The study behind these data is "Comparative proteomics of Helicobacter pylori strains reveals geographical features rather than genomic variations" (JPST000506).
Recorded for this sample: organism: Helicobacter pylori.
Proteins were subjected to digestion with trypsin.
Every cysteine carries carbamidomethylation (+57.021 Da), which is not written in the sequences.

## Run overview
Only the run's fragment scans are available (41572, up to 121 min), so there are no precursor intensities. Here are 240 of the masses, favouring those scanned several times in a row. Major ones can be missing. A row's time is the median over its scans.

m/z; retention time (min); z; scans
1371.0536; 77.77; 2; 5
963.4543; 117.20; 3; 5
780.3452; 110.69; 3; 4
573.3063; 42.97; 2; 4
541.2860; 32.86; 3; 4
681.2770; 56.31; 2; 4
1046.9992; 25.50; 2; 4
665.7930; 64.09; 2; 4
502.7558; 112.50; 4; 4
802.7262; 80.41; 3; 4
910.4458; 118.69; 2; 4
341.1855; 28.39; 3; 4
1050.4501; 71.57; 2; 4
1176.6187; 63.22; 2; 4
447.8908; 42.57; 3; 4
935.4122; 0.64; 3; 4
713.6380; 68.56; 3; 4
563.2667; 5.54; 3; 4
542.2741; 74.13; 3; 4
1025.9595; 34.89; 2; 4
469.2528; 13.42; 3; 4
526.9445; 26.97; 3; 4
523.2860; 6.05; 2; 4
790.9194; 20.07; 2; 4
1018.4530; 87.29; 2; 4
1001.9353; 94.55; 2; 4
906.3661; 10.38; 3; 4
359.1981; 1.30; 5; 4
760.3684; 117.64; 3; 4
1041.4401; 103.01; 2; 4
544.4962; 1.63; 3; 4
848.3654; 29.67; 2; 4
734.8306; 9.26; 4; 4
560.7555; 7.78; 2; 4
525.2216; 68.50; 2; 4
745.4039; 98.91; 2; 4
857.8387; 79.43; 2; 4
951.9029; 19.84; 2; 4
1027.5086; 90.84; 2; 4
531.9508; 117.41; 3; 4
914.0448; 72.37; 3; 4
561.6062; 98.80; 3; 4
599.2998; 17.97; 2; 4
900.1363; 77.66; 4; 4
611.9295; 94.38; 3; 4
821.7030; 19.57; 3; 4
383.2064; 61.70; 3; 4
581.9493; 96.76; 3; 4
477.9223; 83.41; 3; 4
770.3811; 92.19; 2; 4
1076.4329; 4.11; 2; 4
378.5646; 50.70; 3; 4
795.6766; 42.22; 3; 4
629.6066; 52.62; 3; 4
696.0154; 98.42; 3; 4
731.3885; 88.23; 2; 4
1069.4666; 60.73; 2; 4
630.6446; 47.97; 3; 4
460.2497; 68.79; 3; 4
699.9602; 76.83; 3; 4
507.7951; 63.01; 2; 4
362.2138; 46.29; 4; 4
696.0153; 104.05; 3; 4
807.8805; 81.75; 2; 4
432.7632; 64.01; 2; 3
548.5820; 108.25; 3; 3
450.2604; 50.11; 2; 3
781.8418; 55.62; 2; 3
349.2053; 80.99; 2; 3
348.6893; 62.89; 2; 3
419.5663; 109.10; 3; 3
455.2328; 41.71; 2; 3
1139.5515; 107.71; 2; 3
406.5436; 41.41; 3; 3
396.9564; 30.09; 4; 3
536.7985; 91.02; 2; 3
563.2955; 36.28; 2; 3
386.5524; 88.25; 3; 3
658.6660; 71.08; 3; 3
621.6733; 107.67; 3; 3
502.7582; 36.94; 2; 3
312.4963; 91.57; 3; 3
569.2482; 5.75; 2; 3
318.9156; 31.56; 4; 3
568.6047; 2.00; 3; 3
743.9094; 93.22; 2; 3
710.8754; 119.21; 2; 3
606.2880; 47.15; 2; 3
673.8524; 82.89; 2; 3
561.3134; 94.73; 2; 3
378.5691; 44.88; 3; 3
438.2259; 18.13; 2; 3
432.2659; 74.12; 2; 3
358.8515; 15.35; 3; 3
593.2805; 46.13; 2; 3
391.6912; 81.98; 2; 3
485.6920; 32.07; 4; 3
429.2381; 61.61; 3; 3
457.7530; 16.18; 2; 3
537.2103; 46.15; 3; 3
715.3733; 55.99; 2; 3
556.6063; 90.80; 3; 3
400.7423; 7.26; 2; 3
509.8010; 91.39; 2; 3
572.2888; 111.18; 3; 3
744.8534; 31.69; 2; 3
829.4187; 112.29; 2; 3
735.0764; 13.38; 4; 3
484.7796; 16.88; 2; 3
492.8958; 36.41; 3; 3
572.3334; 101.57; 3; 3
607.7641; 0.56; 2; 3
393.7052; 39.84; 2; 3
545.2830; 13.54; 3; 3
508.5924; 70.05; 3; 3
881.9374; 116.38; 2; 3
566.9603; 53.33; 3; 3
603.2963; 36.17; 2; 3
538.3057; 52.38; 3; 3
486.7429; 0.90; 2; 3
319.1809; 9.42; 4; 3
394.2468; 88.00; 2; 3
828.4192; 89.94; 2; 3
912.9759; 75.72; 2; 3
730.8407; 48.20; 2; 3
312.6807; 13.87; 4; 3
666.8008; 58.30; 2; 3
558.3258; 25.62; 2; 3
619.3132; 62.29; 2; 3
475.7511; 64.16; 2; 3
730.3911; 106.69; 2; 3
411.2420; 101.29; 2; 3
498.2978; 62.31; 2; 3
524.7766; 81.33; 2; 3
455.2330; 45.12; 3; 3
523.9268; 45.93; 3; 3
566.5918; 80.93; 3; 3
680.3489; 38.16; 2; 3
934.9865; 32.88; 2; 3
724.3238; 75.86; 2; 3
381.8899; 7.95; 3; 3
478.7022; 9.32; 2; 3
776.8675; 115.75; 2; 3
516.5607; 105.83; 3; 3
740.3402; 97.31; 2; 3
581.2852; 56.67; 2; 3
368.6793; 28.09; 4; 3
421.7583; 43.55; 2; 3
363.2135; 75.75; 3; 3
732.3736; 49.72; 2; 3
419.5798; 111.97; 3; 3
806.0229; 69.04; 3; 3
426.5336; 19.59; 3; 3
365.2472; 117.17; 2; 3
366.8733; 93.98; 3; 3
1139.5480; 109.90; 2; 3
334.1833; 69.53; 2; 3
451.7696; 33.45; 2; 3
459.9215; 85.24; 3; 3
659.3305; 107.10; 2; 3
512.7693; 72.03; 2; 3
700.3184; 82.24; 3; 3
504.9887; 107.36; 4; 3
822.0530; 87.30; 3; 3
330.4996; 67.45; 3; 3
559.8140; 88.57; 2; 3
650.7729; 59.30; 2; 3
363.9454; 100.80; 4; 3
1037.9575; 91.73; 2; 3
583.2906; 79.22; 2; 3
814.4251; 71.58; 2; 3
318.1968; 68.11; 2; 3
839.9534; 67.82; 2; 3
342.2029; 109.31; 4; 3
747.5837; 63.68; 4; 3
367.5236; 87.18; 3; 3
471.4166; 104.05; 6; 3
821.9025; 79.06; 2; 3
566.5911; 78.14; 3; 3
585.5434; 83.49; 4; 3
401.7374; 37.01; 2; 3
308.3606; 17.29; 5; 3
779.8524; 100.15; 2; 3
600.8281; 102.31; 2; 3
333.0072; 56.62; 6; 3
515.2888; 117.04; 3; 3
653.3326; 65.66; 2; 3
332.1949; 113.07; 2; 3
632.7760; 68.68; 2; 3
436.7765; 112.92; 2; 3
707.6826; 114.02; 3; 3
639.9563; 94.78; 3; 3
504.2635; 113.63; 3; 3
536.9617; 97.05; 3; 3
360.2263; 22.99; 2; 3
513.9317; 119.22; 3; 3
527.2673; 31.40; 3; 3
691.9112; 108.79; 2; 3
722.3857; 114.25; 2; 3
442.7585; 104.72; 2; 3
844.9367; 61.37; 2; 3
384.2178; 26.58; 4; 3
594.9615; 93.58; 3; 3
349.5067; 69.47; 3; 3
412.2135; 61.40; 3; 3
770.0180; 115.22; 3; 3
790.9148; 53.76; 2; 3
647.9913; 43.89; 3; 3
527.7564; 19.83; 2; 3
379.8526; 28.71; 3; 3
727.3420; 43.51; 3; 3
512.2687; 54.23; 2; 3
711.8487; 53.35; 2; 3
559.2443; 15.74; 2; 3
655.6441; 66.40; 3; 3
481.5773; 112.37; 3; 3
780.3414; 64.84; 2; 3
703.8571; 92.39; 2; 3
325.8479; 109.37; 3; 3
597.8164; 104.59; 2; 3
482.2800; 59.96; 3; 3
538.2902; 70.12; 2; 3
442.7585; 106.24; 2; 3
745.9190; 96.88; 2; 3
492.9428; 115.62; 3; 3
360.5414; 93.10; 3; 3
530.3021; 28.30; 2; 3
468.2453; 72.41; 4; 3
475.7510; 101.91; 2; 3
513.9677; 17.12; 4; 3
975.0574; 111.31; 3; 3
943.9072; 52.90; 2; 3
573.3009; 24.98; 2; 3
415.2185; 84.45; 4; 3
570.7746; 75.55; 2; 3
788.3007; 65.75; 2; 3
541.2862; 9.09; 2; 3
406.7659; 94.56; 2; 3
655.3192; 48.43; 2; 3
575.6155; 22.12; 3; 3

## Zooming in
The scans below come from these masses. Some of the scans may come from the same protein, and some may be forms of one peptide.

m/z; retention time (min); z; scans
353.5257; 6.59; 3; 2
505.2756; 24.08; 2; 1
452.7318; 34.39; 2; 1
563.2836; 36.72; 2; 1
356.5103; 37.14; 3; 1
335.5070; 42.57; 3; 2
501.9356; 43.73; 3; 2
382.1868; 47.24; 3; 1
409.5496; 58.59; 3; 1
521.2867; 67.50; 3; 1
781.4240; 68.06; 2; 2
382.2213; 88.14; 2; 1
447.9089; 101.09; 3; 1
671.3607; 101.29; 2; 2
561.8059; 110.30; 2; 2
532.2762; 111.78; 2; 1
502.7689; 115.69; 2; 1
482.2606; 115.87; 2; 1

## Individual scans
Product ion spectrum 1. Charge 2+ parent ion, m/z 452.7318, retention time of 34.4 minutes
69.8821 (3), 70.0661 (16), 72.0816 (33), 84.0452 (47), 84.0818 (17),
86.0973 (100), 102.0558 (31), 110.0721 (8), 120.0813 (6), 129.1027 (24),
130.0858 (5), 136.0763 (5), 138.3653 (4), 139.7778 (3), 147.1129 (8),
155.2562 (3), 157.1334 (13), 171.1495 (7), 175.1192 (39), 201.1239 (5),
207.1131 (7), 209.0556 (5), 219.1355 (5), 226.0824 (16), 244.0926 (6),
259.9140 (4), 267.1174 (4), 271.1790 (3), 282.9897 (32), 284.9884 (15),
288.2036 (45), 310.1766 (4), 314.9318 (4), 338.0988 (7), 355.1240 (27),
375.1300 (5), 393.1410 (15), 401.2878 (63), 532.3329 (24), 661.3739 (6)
Best hit: ENEMLIR (secure)
Explained peaks: 84.0452 = immonium E-H2O, 86.0973 = immonium L/I, 102.0558 = a1, 175.1192 = y1, 226.0824 = b2-H2O, 244.0926 = b2, 271.1790 = y2-NH3, 288.2036 = y2, 355.1240 = b3-H2O, 401.2878 = y3, 532.3329 = y4, 661.3739 = y5

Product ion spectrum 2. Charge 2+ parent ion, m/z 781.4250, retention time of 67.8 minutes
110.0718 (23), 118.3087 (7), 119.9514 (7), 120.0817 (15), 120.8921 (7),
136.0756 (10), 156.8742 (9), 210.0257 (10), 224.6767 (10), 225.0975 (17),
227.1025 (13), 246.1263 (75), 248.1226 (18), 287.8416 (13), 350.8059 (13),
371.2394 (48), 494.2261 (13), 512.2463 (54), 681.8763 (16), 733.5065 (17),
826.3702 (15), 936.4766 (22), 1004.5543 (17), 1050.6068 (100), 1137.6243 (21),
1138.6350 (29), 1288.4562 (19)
Best hit: LSSHSPNLQNIPVR (uncertain)
Explained peaks: 110.0718 = immonium H, 225.0975 = SH internal, 371.2394 = y3, 494.2261 = b5-H2O, 512.2463 = b5, 1050.6068 = y9, 1137.6243 = y10, 1138.6350 = y10 isotope

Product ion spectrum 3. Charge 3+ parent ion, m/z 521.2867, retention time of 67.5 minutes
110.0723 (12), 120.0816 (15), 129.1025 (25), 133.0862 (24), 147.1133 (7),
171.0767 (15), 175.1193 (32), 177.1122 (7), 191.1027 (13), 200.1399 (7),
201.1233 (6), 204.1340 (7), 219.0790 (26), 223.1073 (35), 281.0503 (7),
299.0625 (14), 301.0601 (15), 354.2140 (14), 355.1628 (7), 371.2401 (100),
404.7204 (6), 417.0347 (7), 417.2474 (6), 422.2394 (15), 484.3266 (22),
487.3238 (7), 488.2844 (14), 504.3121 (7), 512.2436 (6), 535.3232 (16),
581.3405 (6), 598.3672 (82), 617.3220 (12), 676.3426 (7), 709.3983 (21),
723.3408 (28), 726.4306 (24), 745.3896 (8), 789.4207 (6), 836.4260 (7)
Best hit: LSSHSPNLQNIPVR (secure)
Explained peaks: 110.0723 = immonium H, 175.1193 = y1, 201.1233 = b2, 354.2140 = y3-NH3, 371.2401 = y3, 484.3266 = y4, 512.2436 = b5, 581.3405 = y5-NH3, 598.3672 = y5, 709.3983 = y6-NH3, 723.3408 = b7, 726.4306 = y6, 836.4260 = b8

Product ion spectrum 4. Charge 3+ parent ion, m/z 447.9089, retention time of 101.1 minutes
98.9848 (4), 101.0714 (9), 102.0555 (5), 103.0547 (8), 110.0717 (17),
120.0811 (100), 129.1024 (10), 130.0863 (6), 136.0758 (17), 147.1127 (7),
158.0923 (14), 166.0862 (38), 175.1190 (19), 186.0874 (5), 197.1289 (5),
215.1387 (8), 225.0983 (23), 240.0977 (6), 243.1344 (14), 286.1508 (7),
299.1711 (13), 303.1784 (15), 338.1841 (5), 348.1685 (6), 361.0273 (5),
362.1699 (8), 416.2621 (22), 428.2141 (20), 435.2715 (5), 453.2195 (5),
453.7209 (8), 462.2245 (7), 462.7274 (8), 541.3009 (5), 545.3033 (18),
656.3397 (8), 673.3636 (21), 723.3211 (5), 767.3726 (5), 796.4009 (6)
Best hit: NALELQQEIQR (secure)
Explained peaks: 101.0714 = immonium Q, 102.0555 = immonium E, 158.0923 = a2, 175.1190 = y1, 186.0874 = b2, 286.1508 = y2-NH3, 299.1711 = b3, 303.1784 = y2, 416.2621 = y3, 428.2141 = b4, 541.3009 = b5, 545.3033 = y4, 656.3397 = y5-NH3, 673.3636 = y5

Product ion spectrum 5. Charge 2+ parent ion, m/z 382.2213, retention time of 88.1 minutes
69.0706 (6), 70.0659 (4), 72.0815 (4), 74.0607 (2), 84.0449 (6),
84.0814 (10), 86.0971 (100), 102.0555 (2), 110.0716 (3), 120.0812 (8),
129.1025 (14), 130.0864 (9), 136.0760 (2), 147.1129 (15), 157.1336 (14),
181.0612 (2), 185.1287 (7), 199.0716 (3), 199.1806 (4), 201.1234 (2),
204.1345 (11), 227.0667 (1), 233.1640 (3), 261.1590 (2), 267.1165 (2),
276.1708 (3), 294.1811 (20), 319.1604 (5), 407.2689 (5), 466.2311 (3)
Best hit: IALFDGK (secure)
Explained peaks: 84.0814 = immonium K-NH3, 86.0971 = immonium L/I, 120.0812 = immonium F, 129.1025 = y1-H2O, 130.0864 = y1-NH3, 147.1129 = y1, 157.1336 = a2, 185.1287 = b2, 204.1345 = y2, 233.1640 = LF-CO internal, 261.1590 = LF internal, 319.1604 = y3, 466.2311 = y4

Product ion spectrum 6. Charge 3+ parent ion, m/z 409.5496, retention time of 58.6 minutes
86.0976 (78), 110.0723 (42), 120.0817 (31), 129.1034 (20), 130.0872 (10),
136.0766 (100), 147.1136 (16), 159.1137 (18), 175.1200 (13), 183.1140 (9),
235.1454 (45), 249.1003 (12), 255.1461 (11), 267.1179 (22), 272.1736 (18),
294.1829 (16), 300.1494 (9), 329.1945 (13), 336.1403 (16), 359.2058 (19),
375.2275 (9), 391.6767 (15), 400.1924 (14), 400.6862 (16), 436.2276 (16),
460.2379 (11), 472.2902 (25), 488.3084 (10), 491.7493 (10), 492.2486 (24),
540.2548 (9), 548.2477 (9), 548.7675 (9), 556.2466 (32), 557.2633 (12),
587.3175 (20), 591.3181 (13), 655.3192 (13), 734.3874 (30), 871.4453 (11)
Best hit: LNQHFDLSPR (secure)
Explained peaks: 86.0976 = immonium L/I, 110.0723 = immonium H, 120.0817 = immonium F, 175.1200 = y1, 255.1461 = y2-NH3, 272.1736 = y2, 359.2058 = y3, 436.2276 = y7++, 472.2902 = y4, 548.7675 = y9-NH3++, 587.3175 = y5, 734.3874 = y6, 871.4453 = y7

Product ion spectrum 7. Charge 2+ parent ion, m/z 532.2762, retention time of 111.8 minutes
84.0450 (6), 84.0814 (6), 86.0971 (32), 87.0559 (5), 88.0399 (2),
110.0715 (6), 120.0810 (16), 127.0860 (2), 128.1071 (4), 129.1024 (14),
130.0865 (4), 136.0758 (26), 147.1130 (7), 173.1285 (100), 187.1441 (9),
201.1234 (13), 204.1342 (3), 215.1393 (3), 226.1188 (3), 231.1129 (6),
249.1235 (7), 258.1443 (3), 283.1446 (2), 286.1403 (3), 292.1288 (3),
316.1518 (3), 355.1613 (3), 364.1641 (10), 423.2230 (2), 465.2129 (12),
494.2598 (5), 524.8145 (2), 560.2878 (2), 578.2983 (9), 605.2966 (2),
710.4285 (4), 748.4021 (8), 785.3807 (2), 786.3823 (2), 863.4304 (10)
Best hit: SIDGLLTCGK (secure)
Explained peaks: 84.0814 = immonium K-NH3, 86.0971 = immonium L/I, 88.0399 = immonium D, 129.1024 = y1-H2O, 130.0865 = y1-NH3, 147.1130 = y1, 173.1285 = a2, 187.1441 = LT-CO internal, 201.1234 = b2, 204.1342 = y2, 215.1393 = LT internal, 286.1403 = IDG internal, 316.1518 = b3, 355.1613 = b4-H2O, 364.1641 = y3, 465.2129 = y4, 560.2878 = y5-H2O, 578.2983 = y5, 748.4021 = y7, 863.4304 = y8

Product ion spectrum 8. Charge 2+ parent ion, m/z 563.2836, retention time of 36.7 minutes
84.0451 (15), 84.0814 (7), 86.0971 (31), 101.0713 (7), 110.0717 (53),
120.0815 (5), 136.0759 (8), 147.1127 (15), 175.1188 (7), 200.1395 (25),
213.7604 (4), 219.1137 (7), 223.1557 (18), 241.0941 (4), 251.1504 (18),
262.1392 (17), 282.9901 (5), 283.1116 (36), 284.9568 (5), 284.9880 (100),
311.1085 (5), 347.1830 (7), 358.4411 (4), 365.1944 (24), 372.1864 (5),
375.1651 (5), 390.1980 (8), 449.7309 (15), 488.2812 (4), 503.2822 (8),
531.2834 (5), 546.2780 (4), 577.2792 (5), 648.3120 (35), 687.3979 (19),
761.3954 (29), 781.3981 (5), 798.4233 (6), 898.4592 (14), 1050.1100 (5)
Best hit: M[+15.9949]YQALIQDK (secure)
Explained peaks: 84.0451 = immonium Q-NH3, 84.0814 = immonium K-NH3, 86.0971 = immonium L/I, 101.0713 = immonium Q, 136.0759 = immonium Y, 147.1127 = y1, 262.1392 = y2, 283.1116 = a2, 311.1085 = b2, 372.1864 = y3-H2O, 375.1651 = b3-CH4SO, 390.1980 = y3, 503.2822 = y4, 531.2834 = parent-CH4SO++, 687.3979 = y6
Likely also present: NIHIAAEAMR, charge 2, m/z 563.30; its peaks: 175.1188 = y1, 365.1944 = b3, 577.2792 = y5, 648.3120 = y6, 761.3954 = y7, 898.4592 = y8

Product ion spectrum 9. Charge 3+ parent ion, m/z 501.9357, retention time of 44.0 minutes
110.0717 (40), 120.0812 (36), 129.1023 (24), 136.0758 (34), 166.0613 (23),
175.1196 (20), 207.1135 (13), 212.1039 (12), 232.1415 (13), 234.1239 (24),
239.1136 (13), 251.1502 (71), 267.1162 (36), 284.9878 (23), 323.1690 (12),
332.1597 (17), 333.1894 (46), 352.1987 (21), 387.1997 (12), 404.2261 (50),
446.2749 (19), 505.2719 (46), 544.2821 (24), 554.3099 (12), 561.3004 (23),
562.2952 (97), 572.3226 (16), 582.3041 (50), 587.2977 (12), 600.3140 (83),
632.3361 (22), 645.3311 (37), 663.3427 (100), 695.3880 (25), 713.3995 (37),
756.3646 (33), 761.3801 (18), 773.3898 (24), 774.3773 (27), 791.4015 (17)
Best hit: IHTTFIQTGTATGR (secure)
Explained peaks: 110.0717 = immonium H, 120.0812 = immonium F, 175.1196 = y1, 232.1415 = y2, 239.1136 = HT internal, 251.1502 = b2, 323.1690 = y7-H2O++, 333.1894 = y3, 352.1987 = b3, 387.1997 = y4-NH3, 404.2261 = y4, 505.2719 = y5, 544.2821 = y6-H2O, 562.2952 = y6, 572.3226 = a5, 582.3041 = b5-H2O, 600.3140 = b5, 645.3311 = y7-H2O, 663.3427 = y7, 695.3880 = b6-H2O, 713.3995 = b6, 773.3898 = y8-H2O, 774.3773 = y8-NH3, 791.4015 = y8

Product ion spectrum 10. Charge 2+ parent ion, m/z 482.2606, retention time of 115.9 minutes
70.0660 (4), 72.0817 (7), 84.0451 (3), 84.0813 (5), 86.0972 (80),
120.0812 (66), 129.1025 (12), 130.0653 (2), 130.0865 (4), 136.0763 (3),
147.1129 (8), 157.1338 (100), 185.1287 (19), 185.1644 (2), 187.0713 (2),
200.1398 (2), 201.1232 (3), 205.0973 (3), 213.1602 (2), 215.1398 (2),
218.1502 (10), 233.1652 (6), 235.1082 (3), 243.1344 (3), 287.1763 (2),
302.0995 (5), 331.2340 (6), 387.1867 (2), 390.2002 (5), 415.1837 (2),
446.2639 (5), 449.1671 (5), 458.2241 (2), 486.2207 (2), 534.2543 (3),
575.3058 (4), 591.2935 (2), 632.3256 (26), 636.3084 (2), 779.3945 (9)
Best hit: ALFGEDLAK (secure)
Explained peaks: 84.0451 = immonium E-H2O, 84.0813 = immonium K-NH3, 86.0972 = immonium L/I, 120.0812 = immonium F, 129.1025 = y1-H2O, 130.0865 = y1-NH3, 147.1129 = y1, 157.1338 = a2, 185.1287 = b2, 187.0713 = GE internal, 200.1398 = y2-H2O, 201.1232 = y2-NH3, 205.0973 = FG internal, 218.1502 = y2, 302.0995 = GED internal, 331.2340 = y3, 390.2002 = y7++, 415.1837 = GEDL internal, 446.2639 = y4, 449.1671 = FGED internal, 575.3058 = y5, 632.3256 = y6, 779.3945 = y7

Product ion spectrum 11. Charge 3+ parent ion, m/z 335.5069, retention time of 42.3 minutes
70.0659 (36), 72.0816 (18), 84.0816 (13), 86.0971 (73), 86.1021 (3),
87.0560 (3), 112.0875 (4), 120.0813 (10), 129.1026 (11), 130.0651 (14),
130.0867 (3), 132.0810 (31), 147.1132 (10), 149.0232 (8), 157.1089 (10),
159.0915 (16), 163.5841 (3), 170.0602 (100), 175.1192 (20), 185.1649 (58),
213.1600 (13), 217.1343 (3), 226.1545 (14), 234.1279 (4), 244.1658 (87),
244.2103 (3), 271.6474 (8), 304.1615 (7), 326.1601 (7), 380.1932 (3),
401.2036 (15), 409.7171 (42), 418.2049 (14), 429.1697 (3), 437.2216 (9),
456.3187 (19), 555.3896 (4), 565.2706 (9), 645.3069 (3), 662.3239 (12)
Best hit: WRPFNER (secure)
Explained peaks: 70.0659 = immonium P, 87.0560 = immonium N, 112.0875 = immonium R-NH3, 120.0813 = immonium F, 157.1089 = y1-H2O, 159.0915 = immonium W, 163.5841 = b2-NH3++, 175.1192 = y1, 304.1615 = y2, 326.1601 = b2-NH3, 401.2036 = y6-NH3++, 409.7171 = y6++, 418.2049 = y3, 565.2706 = y4, 662.3239 = y5

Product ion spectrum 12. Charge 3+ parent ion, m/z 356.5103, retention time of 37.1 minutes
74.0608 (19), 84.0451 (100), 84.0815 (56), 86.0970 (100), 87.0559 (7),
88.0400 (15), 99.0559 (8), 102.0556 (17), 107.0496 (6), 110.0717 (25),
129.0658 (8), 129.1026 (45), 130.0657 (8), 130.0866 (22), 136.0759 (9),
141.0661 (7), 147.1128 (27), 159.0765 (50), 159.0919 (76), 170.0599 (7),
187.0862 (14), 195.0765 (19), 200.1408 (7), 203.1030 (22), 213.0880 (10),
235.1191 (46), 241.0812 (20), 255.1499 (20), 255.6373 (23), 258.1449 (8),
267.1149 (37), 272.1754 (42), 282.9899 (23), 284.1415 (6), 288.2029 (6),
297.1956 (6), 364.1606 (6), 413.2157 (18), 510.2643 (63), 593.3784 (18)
Best hit: EEWIPHEK (probable)
Explained peaks: 74.0608 = y1++, 84.0451 = immonium E-H2O, 84.0815 = immonium K-NH3, 86.0970 = immonium L/I, 102.0556 = a1, 110.0717 = immonium H, 129.1026 = y1-H2O, 130.0657 = y2-NH3++, 130.0866 = y1-NH3, 147.1128 = y1, 159.0919 = immonium W, 235.1191 = PH internal, 241.0812 = b2-H2O, 255.6373 = y4++, 258.1449 = y2-H2O, 364.1606 = PHE internal, 413.2157 = y3, 510.2643 = y4

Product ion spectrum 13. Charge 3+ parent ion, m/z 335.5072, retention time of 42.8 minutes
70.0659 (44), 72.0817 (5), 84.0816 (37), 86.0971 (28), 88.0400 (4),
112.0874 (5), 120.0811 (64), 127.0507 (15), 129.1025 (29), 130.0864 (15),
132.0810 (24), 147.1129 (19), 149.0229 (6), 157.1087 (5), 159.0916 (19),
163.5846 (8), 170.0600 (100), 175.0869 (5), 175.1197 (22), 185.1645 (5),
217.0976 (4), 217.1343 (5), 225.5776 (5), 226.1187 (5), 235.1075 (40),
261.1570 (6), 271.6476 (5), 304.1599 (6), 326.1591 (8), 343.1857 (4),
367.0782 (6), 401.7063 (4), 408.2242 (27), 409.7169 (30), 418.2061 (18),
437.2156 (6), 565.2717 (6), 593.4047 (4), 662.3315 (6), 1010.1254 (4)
The same precursor as scan 11. The peaks in common include that scan's y1, y2, y3, y4, y5 and y6++.
Best hit: WRPFNER (secure)
Explained peaks: 70.0659 = immonium P, 112.0874 = immonium R-NH3, 120.0811 = immonium F, 157.1087 = y1-H2O, 159.0916 = immonium W, 163.5846 = b2-NH3++, 175.1197 = y1, 304.1599 = y2, 326.1591 = b2-NH3, 343.1857 = b2, 409.7169 = y6++, 418.2061 = y3, 565.2717 = y4, 662.3315 = y5

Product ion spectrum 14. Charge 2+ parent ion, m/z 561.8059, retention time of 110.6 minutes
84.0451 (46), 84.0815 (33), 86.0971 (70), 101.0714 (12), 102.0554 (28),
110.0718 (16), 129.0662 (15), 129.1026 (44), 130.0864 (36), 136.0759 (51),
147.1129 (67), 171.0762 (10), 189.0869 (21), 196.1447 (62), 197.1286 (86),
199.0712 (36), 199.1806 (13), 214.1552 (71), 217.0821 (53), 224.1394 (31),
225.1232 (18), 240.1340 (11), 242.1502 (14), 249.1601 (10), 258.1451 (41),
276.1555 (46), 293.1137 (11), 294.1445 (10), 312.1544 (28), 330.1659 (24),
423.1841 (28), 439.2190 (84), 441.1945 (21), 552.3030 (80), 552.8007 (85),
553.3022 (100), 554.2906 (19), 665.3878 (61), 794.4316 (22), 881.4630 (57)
Best hit: QLSEILYEK (secure)
Explained peaks: 84.0451 = immonium E-H2O, 84.0815 = immonium K-NH3, 86.0971 = immonium L/I, 101.0714 = a1, 102.0554 = immonium E, 129.1026 = y1-H2O, 130.0864 = y1-NH3, 136.0759 = immonium Y, 147.1129 = y1, 189.0869 = SE-CO internal, 199.0712 = SE-H2O internal, 214.1552 = a2, 217.0821 = SE internal, 224.1394 = b2-H2O, 225.1232 = b2-NH3, 242.1502 = b2, 258.1451 = y2-H2O, 276.1555 = y2, 293.1137 = YE internal, 312.1544 = b3-NH3, 330.1659 = LSE internal, 439.2190 = y3, 441.1945 = b4-NH3, 552.3030 = y4, 552.8007 = parent-H2O++, 553.3022 = parent-H2O++ isotope, 665.3878 = y5, 794.4316 = y6, 881.4630 = y7

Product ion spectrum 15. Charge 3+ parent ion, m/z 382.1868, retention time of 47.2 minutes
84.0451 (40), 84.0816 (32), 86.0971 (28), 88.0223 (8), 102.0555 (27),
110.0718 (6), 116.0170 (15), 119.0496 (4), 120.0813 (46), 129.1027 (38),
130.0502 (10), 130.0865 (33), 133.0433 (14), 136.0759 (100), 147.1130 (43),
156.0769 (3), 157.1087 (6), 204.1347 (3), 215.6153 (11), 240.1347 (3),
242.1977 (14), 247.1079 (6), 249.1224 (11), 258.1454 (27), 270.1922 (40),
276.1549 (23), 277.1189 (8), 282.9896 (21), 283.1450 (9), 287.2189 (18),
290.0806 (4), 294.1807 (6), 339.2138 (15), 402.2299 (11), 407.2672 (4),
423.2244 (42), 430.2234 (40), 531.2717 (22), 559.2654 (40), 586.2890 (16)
Best hit: RLCEYFEK (secure)
Explained peaks: 84.0451 = immonium E-H2O, 84.0816 = immonium K-NH3, 86.0971 = immonium L/I, 102.0555 = immonium E, 120.0813 = immonium F, 129.1027 = y1-H2O, 130.0865 = y1-NH3, 133.0433 = immonium C(cam), 136.0759 = immonium Y, 147.1130 = y1, 215.6153 = b3++, 242.1977 = a2, 249.1224 = FE-CO internal, 258.1454 = y2-H2O, 270.1922 = b2, 276.1549 = y2, 277.1189 = FE internal, 290.0806 = CE internal, 402.2299 = a3, 423.2244 = y3, 430.2234 = b3, 531.2717 = a4, 559.2654 = b4, 586.2890 = y4

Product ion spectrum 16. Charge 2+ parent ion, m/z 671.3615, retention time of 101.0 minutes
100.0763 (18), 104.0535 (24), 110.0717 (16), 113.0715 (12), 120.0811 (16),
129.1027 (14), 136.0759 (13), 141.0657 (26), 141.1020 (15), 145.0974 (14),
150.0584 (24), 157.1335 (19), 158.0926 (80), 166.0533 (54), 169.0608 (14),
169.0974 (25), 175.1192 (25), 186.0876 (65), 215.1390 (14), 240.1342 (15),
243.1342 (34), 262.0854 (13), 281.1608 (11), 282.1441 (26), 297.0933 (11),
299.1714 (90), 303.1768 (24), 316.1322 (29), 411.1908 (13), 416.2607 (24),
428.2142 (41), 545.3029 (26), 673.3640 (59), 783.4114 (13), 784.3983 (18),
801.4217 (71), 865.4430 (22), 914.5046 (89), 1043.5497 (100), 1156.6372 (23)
Same neutral mass as scan 4, at another charge and at about the same time. Shared peaks include scan 4's b2, b3, b4, y1, y2, y3, y4 and y5.
Best hit: NALELQQEIQR (secure)
Explained peaks: 158.0926 = a2, 169.0608 = b2-NH3, 175.1192 = y1, 186.0876 = b2, 215.1390 = LE-CO internal, 243.1342 = LE internal, 281.1608 = b3-H2O, 282.1441 = b3-NH3, 299.1714 = b3, 303.1768 = y2, 411.1908 = b4-NH3, 416.2607 = y3, 428.2142 = b4, 545.3029 = y4, 673.3640 = y5, 783.4114 = y6-H2O, 784.3983 = y6-NH3, 801.4217 = y6, 914.5046 = y7, 1043.5497 = y8, 1156.6372 = y9

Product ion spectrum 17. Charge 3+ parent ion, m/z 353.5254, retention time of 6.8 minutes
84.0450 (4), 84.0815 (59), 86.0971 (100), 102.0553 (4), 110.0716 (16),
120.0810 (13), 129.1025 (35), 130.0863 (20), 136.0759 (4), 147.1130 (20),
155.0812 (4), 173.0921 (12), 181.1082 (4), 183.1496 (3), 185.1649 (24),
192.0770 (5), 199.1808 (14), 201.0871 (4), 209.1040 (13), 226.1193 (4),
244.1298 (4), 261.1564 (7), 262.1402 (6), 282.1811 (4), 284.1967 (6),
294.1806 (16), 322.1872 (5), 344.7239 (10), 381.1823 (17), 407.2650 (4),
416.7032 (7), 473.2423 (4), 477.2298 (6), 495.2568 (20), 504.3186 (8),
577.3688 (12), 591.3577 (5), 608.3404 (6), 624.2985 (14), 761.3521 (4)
Best hit: LLAHFSQDK (secure)
Explained peaks: 84.0450 = immonium Q-NH3, 84.0815 = immonium K-NH3, 86.0971 = immonium L/I, 110.0716 = immonium H, 120.0810 = immonium F, 129.1025 = y1-H2O, 130.0863 = y1-NH3, 147.1130 = y1, 181.1082 = AH-CO internal, 199.1808 = a2, 209.1040 = AH internal, 244.1298 = y2-H2O, 262.1402 = y2, 322.1872 = LAH internal, 381.1823 = y6++, 416.7032 = y7++, 473.2423 = y8++, 477.2298 = y4, 624.2985 = y5, 761.3521 = y6

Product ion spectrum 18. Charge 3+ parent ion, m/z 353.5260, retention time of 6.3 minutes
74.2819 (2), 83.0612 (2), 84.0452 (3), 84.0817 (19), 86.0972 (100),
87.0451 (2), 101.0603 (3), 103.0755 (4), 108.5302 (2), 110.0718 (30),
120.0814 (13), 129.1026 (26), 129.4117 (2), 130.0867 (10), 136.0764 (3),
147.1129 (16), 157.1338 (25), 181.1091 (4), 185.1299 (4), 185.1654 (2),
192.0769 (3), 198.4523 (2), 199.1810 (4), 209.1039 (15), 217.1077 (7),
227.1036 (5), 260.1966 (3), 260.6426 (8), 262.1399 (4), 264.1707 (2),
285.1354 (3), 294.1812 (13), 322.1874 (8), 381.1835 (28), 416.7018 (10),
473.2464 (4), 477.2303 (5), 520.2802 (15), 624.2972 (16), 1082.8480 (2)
The same precursor as scan 17. The peaks in common include that scan's y1, y2, y4, y5, y6++, y7++ and y8++.
Best hit: LLAHFSQDK (secure)
Explained peaks: 84.0452 = immonium Q-NH3, 84.0817 = immonium K-NH3, 86.0972 = immonium L/I, 110.0718 = immonium H, 120.0814 = immonium F, 129.1026 = y1-H2O, 130.0867 = y1-NH3, 147.1129 = y1, 157.1338 = LA-CO internal, 181.1091 = AH-CO internal, 185.1299 = LA internal, 199.1810 = a2, 209.1039 = AH internal, 262.1399 = y2, 285.1354 = HF internal, 322.1874 = LAH internal, 381.1835 = y6++, 416.7018 = y7++, 473.2464 = y8++, 477.2303 = y4, 624.2972 = y5

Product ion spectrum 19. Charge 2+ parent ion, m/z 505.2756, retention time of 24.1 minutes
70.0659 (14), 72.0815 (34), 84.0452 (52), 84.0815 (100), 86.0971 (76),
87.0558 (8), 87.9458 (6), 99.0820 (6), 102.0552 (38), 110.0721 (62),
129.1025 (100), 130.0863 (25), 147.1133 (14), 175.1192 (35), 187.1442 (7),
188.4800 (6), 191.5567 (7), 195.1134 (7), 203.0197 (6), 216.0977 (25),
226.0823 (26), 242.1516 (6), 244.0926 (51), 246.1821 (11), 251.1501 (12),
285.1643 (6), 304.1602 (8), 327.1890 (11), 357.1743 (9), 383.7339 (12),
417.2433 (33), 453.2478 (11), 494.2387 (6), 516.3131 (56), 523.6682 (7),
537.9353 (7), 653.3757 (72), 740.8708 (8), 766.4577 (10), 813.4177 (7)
Best hit: NELHVLER (secure)
Explained peaks: 72.0815 = immonium V, 84.0452 = immonium E-H2O, 86.0971 = immonium L/I, 87.0558 = a1, 102.0552 = immonium E, 110.0721 = immonium H, 175.1192 = y1, 216.0977 = a2, 226.0823 = b2-H2O, 244.0926 = b2, 251.1501 = LH internal, 304.1602 = y2, 327.1890 = y5++, 357.1743 = b3, 383.7339 = y6++, 417.2433 = y3, 494.2387 = b4, 516.3131 = y4, 653.3757 = y5, 766.4577 = y6

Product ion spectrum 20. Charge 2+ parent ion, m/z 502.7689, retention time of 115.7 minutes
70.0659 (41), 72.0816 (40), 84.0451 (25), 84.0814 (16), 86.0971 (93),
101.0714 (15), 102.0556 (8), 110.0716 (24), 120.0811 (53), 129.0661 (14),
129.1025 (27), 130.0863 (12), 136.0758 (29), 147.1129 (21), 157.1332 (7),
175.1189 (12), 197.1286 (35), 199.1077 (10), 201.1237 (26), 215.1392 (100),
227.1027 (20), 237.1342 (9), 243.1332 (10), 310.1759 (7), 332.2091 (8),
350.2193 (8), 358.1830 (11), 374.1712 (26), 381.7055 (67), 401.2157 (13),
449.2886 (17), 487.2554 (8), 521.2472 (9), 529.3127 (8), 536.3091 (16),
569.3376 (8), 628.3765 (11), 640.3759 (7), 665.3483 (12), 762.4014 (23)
Best hit: EIPEFIEK (probable)
Explained peaks: 70.0659 = immonium P, 84.0451 = immonium E-H2O, 84.0814 = immonium K-NH3, 86.0971 = immonium L/I, 102.0556 = a1, 120.0811 = immonium F, 129.1025 = y1-H2O, 130.0863 = y1-NH3, 147.1129 = y1, 199.1077 = PE-CO internal, 215.1392 = a2, 227.1027 = PE internal, 243.1332 = b2, 374.1712 = PEF internal, 381.7055 = y6++, 487.2554 = IPEF internal, 536.3091 = y4, 665.3483 = y5, 762.4014 = y6
Likely also present: RLDALAQIVKPER, charge 3, m/z 503.64; its peaks: 175.1189 = y1, 401.2157 = y3, 529.3127 = y4, 569.3376 = b5, 628.3765 = y5, 640.3759 = b6

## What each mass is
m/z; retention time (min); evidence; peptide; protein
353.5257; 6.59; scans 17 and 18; LLAHFSQDK; polA
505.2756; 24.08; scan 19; NELHVLER; a variant or close relative of polA
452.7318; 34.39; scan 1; ENEMLIR; fliI
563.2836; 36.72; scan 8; M[+15.9949]YQALIQDK; polA
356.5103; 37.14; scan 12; EEWIPHEK; a variant or close relative of polA
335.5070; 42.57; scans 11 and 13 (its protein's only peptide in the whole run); WRPFNER; Heptosyltransferase (A0A1A9HDX6) (rests on one peptide)
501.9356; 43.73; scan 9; IHTTFIQTGTATGR; polA
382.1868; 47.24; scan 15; RLCEYFEK; polA
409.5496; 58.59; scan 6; LNQHFDLSPR; fliI
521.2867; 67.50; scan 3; LSSHSPNLQNIPVR; polA
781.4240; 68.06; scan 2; LSSHSPNLQNIPVR (uncertain); polA, if the peptide is right
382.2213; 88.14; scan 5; IALFDGK; polA
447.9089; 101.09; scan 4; NALELQQEIQR; a variant or close relative of polA
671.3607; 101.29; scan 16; NALELQQEIQR; a variant or close relative of polA
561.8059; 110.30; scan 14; QLSEILYEK; a variant or close relative of polA
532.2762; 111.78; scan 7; SIDGLLTCGK; fliI
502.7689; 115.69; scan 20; EIPEFIEK; fliI
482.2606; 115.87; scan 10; ALFGEDLAK; polA

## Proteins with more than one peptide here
- Scans 1, 6, 7 and 20: 4 peptides of Flagellum-specific ATP synthase (fliI, O07025). These scans cover residues 10-19, 147-156, 197-204 and 380-386 of its 434 residues.
- Scans 3, 4, 5, 8, 9, 10, 12, 14, 15, 16, 17, 18 and 19: 11 peptides of DNA polymerase I (polA, Q9ZJE9) or of its close relatives. Scan 2 may belong here too.